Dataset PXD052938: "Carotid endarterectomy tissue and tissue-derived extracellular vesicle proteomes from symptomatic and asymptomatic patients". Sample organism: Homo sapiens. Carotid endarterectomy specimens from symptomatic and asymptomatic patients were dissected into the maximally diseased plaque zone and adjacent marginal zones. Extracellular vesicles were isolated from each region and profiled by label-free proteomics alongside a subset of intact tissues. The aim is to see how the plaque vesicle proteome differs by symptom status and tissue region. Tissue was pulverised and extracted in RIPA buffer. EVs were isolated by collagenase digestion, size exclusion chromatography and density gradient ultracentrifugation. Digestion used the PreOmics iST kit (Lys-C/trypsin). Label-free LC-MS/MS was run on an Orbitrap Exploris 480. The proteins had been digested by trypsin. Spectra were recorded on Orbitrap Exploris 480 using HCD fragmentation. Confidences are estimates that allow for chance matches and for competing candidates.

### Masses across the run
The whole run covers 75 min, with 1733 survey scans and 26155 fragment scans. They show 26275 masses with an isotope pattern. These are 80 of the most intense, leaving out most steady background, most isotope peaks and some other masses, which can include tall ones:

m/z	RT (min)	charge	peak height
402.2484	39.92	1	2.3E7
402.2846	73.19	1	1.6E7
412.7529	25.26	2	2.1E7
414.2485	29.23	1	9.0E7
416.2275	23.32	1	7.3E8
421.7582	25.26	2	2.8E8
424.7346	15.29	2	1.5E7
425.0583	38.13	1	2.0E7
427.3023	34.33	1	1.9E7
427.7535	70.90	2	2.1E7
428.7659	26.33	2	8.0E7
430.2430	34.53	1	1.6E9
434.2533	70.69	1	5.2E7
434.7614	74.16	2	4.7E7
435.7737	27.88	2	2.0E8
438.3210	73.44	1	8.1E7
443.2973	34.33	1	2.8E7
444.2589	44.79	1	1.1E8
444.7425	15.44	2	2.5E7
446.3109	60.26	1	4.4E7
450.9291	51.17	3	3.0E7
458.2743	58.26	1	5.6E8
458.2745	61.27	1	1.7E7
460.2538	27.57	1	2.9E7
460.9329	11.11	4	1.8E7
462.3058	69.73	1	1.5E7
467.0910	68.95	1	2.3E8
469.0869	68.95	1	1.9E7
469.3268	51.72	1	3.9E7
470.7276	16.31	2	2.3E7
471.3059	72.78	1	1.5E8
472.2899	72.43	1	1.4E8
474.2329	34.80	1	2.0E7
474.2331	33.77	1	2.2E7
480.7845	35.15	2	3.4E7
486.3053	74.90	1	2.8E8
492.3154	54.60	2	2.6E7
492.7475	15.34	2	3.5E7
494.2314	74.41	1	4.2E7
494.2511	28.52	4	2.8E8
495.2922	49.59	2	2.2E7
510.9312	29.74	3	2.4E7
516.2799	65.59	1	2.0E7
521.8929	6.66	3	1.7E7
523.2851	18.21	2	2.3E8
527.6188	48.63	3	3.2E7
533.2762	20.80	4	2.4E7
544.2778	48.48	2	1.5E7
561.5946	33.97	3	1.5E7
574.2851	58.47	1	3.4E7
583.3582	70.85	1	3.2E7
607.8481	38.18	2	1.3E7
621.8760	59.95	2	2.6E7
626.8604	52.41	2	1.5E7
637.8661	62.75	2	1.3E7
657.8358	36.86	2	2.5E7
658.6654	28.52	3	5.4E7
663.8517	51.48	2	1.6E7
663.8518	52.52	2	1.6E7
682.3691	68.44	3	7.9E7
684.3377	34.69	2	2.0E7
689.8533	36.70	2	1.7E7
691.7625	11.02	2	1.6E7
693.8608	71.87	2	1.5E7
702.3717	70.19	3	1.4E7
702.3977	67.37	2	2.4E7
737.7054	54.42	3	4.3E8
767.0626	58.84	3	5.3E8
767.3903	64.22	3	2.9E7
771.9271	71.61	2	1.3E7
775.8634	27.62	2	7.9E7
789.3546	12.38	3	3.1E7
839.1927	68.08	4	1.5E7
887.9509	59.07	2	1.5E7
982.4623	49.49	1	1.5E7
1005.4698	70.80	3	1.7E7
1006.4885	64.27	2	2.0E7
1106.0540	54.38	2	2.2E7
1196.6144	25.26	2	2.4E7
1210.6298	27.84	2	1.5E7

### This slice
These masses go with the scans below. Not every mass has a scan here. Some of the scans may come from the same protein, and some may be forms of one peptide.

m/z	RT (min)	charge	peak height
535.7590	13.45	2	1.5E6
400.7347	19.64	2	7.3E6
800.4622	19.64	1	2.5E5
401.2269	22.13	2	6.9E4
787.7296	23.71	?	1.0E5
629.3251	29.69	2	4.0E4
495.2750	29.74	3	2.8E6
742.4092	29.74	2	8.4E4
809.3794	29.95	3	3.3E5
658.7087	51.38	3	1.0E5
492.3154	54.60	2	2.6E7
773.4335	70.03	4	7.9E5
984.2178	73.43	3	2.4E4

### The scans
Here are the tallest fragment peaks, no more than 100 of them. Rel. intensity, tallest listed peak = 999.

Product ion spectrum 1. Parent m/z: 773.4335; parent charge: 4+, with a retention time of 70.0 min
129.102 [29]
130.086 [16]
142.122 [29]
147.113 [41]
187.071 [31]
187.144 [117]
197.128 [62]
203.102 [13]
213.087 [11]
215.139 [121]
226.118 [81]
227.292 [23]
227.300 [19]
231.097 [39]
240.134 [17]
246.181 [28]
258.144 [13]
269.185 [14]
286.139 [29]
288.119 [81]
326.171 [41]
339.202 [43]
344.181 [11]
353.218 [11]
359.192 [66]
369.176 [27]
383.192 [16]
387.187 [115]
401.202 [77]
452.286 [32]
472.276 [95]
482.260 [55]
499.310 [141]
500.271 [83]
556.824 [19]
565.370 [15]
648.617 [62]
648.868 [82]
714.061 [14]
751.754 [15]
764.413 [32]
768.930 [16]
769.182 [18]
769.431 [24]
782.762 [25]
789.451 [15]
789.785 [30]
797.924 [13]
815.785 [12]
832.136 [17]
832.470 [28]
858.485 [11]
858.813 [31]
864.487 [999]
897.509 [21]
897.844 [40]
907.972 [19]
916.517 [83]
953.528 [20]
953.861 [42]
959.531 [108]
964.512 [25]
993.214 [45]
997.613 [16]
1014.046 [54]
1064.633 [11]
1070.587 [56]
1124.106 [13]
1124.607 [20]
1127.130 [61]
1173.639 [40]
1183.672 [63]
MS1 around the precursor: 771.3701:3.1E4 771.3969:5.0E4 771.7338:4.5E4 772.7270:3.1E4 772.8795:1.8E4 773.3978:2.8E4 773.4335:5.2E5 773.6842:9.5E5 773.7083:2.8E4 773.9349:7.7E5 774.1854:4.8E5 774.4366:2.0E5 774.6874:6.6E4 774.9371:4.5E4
Ion assignments: 129.102 is y1-H2O | 130.086 is y1-NH3 | 147.113 is y1 | 187.071 is int(EG) | 187.144 is a2 | 197.128 is b2-H2O | 203.102 is int(TE-CO) | 213.087 is int(TE-H2O) | 215.139 is b2 | 226.118 is int(PQ) | 231.097 is int(TE) | 246.181 is y2 | 286.139 is int(EGV) | 288.119 is int(TEG) | 326.171 is b3-H2O | 339.202 is int(PQL) | 344.181 is b3 | 383.192 is b4-H2O | 387.187 is int(TEGV) | 401.202 is b4 | 452.286 is int(PQLL) | 472.276 is a5 | 482.260 is b5-H2O | 499.310 is y9^2 | 500.271 is b5 | 556.824 is y10^2 | 565.370 is int(PQLLI) | 714.061 is y20^3 | 751.754 is y21^3 | 764.413 is y14^2 | 768.930 is p-H2O^4 | 769.182 is p-NH3^4 | 769.431 is p-NH3^4 13C | 789.451 is y22^3 | 789.785 is y22^3 13C | 832.136 is y23^3 | 832.470 is y23^3 13C | 864.487 is y24^3 | 897.509 is y25^3 | 897.844 is y25^3 13C | 907.972 is y17^2 | 916.517 is y26^3 | 959.531 is y27^3 | 964.512 is y18^2 | 993.214 is y28^3 | 997.613 is y9 | 1014.046 is y19^2 | 1064.633 is b10 | 1070.587 is y20^2 | 1127.130 is y21^2 | 1183.672 is y22^2
Proposed peptides:
1. ITEGVPQLLIVLTADRSGDDVRNPSVVVK (0.99)

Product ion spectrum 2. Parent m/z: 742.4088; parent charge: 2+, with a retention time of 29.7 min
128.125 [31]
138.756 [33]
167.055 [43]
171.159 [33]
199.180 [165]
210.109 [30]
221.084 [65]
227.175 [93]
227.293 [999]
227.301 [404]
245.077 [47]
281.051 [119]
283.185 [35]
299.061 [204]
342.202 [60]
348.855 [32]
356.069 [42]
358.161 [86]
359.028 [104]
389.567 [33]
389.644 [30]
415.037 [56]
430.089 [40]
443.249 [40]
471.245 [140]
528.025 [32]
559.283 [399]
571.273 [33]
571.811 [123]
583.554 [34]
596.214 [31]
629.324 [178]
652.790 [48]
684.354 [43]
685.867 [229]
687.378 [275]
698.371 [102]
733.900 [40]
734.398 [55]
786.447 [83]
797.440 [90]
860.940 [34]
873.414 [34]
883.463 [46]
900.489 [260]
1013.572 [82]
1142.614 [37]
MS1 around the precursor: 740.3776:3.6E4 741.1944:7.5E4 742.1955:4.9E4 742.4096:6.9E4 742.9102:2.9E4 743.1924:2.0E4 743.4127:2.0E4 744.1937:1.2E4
Ion assignments: 199.180 is a2 | 227.175 is b2 | 245.077 is int(DE) | 342.202 is b3 | 358.161 is int(IDE) | 443.249 is a4 | 471.245 is b4 | 559.283 is y5 | 571.811 is y10^2 | 629.324 is y11^2 | 685.867 is y12^2 | 687.378 is y6 | 698.371 is b6 | 733.900 is p-NH3^2 | 734.398 is p-NH3^2 13C | 786.447 is y7 | 797.440 is b7 | 883.463 is y8-NH3 | 900.489 is y8 | 1013.572 is y9 | 1142.614 is y10
Proposed peptides:
1. IIDELNVKPEGTR (0.99)

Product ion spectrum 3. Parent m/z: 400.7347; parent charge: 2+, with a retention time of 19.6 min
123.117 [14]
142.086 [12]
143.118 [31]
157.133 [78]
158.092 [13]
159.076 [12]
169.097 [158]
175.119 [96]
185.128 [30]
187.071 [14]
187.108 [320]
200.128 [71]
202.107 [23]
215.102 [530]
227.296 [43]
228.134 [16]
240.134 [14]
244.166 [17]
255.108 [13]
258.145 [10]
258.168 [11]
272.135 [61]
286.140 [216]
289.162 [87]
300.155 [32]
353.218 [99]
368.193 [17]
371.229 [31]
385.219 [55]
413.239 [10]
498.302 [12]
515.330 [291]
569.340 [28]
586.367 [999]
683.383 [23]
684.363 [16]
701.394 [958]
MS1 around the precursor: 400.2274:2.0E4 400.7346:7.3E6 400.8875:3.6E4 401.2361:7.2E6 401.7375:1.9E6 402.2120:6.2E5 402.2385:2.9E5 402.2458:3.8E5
Ion assignments: 157.133 is int(AI-CO) | 158.092 is y1-NH3 | 159.076 is int(DA-CO) | 175.119 is y1 | 185.128 is int(AI) | 187.071 is int(DA) | 187.108 is a2 | 215.102 is b2 | 228.134 is int(LN) | 258.145 is a3 | 258.168 is y4^2 | 272.135 is y2-NH3 | 286.140 is b3 | 289.162 is y2 | 300.155 is int(DAI) | 385.219 is y3-NH3 | 413.239 is int(DAIL) | 498.302 is y4-NH3 | 515.330 is y4 | 569.340 is y5-NH3 | 586.367 is y5 | 683.383 is y6-H2O | 684.363 is y6-NH3 | 701.394 is y6
Proposed peptides:
1. VDAILNR (0.95)

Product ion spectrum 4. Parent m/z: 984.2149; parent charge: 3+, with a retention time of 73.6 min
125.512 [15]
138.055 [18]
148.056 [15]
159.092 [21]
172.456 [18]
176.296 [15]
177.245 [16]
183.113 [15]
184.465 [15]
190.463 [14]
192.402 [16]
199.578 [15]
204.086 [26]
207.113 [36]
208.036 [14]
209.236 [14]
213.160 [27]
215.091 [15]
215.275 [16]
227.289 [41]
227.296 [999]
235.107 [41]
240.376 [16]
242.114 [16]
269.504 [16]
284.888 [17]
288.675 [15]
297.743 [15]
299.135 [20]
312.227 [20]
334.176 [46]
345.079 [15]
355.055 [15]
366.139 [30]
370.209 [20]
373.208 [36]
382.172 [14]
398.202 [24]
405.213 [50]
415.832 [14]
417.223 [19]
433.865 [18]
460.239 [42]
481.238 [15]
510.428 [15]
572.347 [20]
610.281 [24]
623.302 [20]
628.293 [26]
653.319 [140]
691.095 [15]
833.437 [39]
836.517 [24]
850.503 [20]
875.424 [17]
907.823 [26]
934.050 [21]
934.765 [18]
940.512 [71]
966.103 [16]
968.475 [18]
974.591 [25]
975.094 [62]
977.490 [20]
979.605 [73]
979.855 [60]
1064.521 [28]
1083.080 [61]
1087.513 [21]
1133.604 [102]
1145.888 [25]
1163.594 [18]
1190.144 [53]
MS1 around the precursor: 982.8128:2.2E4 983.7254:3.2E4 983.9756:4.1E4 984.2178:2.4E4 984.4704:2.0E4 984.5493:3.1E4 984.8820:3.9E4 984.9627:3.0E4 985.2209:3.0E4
Ion assignments: 213.160 is b2 | 312.227 is b3 | 572.347 is b5 | 940.512 is y16^2 | 1083.080 is y19^2 | 1133.604 is y20^2
Proposed peptides:
1. IVVLM[Oxidation]LTGEVPEQQLEEAQRVILQAK (0.90)

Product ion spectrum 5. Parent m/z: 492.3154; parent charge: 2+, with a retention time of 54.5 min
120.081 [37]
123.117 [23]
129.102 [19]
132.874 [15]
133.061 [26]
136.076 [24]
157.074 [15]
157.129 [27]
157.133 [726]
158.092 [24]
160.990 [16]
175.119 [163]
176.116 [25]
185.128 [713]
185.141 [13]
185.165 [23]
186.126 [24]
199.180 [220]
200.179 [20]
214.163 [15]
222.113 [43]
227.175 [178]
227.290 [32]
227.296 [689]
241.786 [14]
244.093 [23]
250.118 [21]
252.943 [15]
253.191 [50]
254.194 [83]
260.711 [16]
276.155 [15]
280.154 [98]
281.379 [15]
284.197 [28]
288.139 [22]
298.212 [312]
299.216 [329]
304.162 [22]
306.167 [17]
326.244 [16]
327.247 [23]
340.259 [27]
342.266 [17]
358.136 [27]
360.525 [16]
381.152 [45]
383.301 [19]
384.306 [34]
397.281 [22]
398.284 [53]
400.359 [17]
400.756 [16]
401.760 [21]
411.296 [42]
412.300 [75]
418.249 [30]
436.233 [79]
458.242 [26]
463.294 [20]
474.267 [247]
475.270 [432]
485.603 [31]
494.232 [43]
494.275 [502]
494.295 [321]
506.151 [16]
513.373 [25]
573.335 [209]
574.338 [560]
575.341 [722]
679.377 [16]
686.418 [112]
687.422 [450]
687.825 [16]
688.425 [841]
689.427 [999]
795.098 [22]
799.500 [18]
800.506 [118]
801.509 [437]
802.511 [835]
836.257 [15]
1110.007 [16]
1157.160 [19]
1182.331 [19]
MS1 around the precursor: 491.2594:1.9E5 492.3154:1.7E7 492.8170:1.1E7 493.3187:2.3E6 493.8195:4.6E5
Ion assignments: 157.133 is a2 | 158.092 is y1-NH3 | 175.119 is y1 | 185.128 is b2 | 298.212 is b3 | 304.162 is y2 | 326.244 is int(ILV) | 340.259 is int(LIL) | 383.301 is a4 | 411.296 is b4 | 474.267 is y4 | 573.335 is y5 | 686.418 is y6 | 799.500 is y7
Proposed peptides:
1. ALILVGLER (0.99)

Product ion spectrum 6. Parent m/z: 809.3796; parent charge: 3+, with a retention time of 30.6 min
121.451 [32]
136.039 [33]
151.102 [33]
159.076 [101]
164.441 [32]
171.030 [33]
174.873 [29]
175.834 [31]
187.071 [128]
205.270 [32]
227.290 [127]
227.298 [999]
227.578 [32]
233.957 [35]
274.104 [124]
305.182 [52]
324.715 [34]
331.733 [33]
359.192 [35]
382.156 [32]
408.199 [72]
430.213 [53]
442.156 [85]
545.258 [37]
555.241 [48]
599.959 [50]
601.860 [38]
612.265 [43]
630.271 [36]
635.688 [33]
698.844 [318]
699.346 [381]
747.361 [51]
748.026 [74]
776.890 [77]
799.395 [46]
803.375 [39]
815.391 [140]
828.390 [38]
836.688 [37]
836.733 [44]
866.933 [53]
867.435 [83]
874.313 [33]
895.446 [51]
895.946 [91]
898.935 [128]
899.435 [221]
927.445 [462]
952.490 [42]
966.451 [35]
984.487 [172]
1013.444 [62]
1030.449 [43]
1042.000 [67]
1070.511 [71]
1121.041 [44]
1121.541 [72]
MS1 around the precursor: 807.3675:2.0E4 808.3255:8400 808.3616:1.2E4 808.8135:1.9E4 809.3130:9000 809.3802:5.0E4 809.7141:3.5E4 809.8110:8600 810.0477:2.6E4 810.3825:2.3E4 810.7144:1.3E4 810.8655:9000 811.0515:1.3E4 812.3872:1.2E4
Ion assignments: 159.076 is a2 | 187.071 is b2 | 274.104 is int(TGD) | 305.182 is y3 | 408.199 is y9^2 | 442.156 is b5-H2O | 555.241 is b6-H2O | 612.265 is b7-H2O | 630.271 is b7 | 698.844 is y15^2 | 699.346 is y15^2 13C | 747.361 is y24^3 | 776.890 is y17^2 | 803.375 is p-H2O^3 | 815.391 is y9 | 866.933 is y19-CH4SO^2 | 867.435 is y19-CH4SO^2 13C | 895.446 is y20-CH4SO^2 | 895.946 is y20-CH4SO^2 13C | 898.935 is y19^2 | 899.435 is y19^2 13C | 927.445 is y20^2 | 966.451 is b11-CH4SO | 1030.449 is b11
Proposed peptides:
1. GETGDLGPM[Oxidation]GVPGRDGVP[Oxidation]GGPGETGK (0.15)
2. GETGDLGPM[Oxidation]GVPGRDGVPGGP[Oxidation]GETGK (0.15)

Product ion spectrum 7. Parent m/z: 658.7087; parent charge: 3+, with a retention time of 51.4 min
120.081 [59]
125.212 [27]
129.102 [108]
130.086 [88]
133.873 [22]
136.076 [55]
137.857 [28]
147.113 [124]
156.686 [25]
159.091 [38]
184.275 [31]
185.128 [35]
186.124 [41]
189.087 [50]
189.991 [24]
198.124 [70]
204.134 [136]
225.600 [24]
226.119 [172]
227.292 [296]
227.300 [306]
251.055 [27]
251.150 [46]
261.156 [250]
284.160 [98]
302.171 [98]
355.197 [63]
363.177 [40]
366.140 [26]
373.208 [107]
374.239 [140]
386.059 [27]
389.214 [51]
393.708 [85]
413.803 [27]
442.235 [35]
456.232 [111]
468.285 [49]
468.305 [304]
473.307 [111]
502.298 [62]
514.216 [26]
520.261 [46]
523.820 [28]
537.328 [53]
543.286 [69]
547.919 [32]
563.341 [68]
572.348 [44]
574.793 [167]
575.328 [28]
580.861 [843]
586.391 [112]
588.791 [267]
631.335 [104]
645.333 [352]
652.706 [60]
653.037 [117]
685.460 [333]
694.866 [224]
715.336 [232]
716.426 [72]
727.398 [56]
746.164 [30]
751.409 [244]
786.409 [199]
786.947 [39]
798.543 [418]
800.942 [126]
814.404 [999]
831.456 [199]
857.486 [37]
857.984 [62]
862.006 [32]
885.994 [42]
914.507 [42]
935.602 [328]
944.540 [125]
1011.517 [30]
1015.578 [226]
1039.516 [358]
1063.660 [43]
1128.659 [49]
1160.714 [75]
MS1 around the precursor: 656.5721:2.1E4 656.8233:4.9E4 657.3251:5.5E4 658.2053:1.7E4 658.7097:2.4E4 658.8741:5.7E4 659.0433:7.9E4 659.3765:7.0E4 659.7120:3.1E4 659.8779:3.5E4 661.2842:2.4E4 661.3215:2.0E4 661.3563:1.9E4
Ion assignments: 129.102 is y1-H2O | 130.086 is y1-NH3 | 147.113 is y1 | 186.124 is y2-H2O | 198.124 is int(PQ-CO) | 204.134 is y2 | 226.119 is int(PQ) | 251.150 is int(HL) | 261.156 is y3 | 363.177 is int(PQH) | 374.239 is y4 | 456.232 is b9^2 | 468.305 is y9^2 | 473.307 is y5 | 520.261 is b10^2 | 523.820 is y10-NH3^2 | 543.286 is b5 | 572.348 is y11-NH3^2 | 575.328 is int(PQHLV) | 580.861 is y11^2 | 586.391 is y6 | 588.791 is b11^2 | 645.333 is b12^2 | 652.706 is p-H2O^3 | 653.037 is p-NH3^3 | 685.460 is y7 | 694.866 is b13^2 | 715.336 is b7 | 751.409 is b14^2 | 786.409 is a8 | 798.543 is y8 | 800.942 is b15^2 | 814.404 is b8 | 857.486 is b16^2 | 857.984 is b16^2 13C | 885.994 is b17^2 | 914.507 is b18^2 | 935.602 is y9 | 1011.517 is a10 | 1039.516 is b10 | 1063.660 is y10 | 1160.714 is y11
Proposed peptides:
1. GSRIEDGVPQHLVLVLGGK (0.99)

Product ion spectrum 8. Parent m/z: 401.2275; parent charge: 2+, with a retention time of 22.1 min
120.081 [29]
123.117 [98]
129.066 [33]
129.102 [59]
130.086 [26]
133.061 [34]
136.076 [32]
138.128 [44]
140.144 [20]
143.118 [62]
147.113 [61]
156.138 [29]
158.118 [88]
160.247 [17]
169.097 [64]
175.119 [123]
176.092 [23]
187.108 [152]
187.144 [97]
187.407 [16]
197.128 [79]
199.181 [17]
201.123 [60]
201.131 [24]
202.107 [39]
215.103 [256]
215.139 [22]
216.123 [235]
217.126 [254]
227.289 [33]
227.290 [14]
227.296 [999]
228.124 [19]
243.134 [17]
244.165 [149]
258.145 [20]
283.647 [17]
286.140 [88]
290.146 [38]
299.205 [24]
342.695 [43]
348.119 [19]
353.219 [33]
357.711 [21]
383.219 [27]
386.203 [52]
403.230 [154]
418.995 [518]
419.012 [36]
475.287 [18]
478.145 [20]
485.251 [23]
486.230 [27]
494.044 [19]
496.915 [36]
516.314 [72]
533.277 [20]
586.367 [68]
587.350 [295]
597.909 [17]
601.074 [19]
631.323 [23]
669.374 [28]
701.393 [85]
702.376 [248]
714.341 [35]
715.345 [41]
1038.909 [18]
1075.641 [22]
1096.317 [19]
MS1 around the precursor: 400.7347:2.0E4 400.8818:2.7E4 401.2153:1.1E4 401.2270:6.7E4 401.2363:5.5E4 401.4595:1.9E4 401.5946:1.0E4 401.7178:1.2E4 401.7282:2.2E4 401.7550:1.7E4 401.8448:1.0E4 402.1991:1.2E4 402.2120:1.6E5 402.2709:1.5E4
Compared with scan 3, the neutral mass is about 0.99 Da heavier. Shared peaks include that scan's b2, b3 and y1. Shifted by that mass: scan 3's y2 to 290.146, y4 to 516.314, y5 to 587.350, y6 to 702.376.
Ion assignments: 175.119 is y1 | 187.108 is a2 | 215.103 is b2 | 258.145 is a3 | 286.140 is b3 | 290.146 is y2 | 386.203 is y3-NH3 | 403.230 is y3 | 516.314 is y4 | 587.350 is y5 | 702.376 is y6
Proposed peptides:
1. VDAILN[Deamidated]R (0.99)

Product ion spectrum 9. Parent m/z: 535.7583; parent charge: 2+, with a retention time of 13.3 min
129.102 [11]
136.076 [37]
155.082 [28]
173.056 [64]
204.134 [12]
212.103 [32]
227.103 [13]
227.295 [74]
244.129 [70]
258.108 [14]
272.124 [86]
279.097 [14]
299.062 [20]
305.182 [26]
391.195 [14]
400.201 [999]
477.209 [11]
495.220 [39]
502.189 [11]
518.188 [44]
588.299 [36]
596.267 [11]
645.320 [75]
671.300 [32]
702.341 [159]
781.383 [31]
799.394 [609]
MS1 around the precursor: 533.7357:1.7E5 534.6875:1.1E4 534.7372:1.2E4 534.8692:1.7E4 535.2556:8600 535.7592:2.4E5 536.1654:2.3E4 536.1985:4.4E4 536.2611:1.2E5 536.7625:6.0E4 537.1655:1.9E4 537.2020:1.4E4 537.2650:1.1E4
Ion assignments: 129.102 is y1-H2O | 155.082 is int(PG) | 173.056 is b2 | 204.134 is y2 | 212.103 is int(PGG) | 244.129 is a3 | 272.124 is b3 | 305.182 is y3 | 391.195 is y9-H2O^2 | 400.201 is y9^2 | 495.220 is int(PGGPGE) | 588.299 is y6 | 645.320 is y7 | 702.341 is y8 | 781.383 is y9-H2O | 799.394 is y9
Proposed peptides:
1. DGVPGGPGETGK (0.99)

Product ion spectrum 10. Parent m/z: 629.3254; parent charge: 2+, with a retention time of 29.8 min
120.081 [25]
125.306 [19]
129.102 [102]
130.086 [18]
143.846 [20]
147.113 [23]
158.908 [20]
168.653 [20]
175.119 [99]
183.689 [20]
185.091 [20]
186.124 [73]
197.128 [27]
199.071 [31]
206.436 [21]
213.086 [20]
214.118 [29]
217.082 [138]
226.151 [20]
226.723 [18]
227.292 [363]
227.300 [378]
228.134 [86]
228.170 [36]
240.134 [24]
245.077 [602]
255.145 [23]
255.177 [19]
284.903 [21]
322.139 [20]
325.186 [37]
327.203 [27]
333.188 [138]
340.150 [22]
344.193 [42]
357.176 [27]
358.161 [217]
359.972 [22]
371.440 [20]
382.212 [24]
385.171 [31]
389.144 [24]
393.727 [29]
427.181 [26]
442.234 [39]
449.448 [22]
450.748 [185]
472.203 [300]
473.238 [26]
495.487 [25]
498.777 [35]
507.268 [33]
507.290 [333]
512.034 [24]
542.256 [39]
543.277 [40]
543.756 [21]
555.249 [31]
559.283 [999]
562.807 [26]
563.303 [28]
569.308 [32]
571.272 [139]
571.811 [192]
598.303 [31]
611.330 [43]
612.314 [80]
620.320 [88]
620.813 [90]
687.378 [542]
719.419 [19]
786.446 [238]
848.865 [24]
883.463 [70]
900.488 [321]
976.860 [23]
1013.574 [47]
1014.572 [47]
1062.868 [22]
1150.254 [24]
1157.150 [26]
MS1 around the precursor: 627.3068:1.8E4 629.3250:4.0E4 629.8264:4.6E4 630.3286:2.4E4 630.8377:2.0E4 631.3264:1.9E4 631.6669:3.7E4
Relative to scan 2, this peptide measures about 226.17 Da lighter. Recurring here: that scan's y5, y6, y7, y8, y9 and y10^2. Shifted by that mass: scan 2's b4 to 245.077 (b2 here), b6 to 472.203 (b4 here), b7 to 571.272 (b5 here).
Ion assignments: 175.119 is y1 | 186.124 is int(NV-CO) | 214.118 is int(NV) | 217.082 is a2 | 228.134 is int(LN) | 228.170 is int(VK) | 245.077 is b2 | 327.203 is int(LNV) | 333.188 is y3 | 340.150 is b3-H2O | 344.193 is y6^2 | 357.176 is int(ELN) | 358.161 is b3 | 385.171 is int(PEGT) | 393.727 is y7^2 | 442.234 is y8-NH3^2 | 450.748 is y8^2 | 472.203 is b4 | 498.777 is y9-NH3^2 | 507.290 is y9^2 | 542.256 is y5-NH3 | 543.277 is a5 | 559.283 is y5 | 562.807 is y10-H2O^2 | 563.303 is y10-NH3^2 | 571.272 is b5 | 571.811 is y10^2 | 620.320 is p-H2O^2 | 620.813 is p-NH3^2 | 687.378 is y6 | 786.446 is y7 | 883.463 is y8-NH3 | 900.488 is y8 | 1013.574 is y9 | 1014.572 is y9 13C
Proposed peptides:
1. DELNVKPEGTR (0.99)

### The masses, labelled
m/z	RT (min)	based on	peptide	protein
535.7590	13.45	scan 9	DGVPGGPGETGK	COL6A3
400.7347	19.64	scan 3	VDAILNR	COL6A3
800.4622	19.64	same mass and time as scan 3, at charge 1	VDAILNR	COL6A3
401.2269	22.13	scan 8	VDAILN[Deamidated]R	COL6A3
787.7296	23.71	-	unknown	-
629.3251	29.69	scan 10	DELNVKPEGTR	COL6A3
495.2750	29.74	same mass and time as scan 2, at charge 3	IIDELNVKPEGTR	COL6A3
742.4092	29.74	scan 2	IIDELNVKPEGTR	COL6A3
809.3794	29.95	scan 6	GETGDLGPM[Oxidation]GVPGRDGVP[Oxidation]GGPGETGK (only a guess)	COL6A3, if the peptide is right
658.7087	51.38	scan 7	GSRIEDGVPQHLVLVLGGK	COL6A3
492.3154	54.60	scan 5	ALILVGLER	COL6A3
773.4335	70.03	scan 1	ITEGVPQLLIVLTADRSGDDVRNPSVVVK	COL6A3
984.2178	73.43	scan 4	IVVLM[Oxidation]LTGEVPEQQLEEAQRVILQAK	COL6A3

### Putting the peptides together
- Scans 1, 2, 3, 4, 5, 7, 8, 9 and 10: 8 peptides of Collagen alpha-3(VI) chain (COL6A3, P12111). These scans cover residues 862-874, 1128-1156, 1533-1551, 1862-1868, 1976-1984, 2185-2196 and 2738-2763 of its 3177 residues. Scan 6 may belong here too.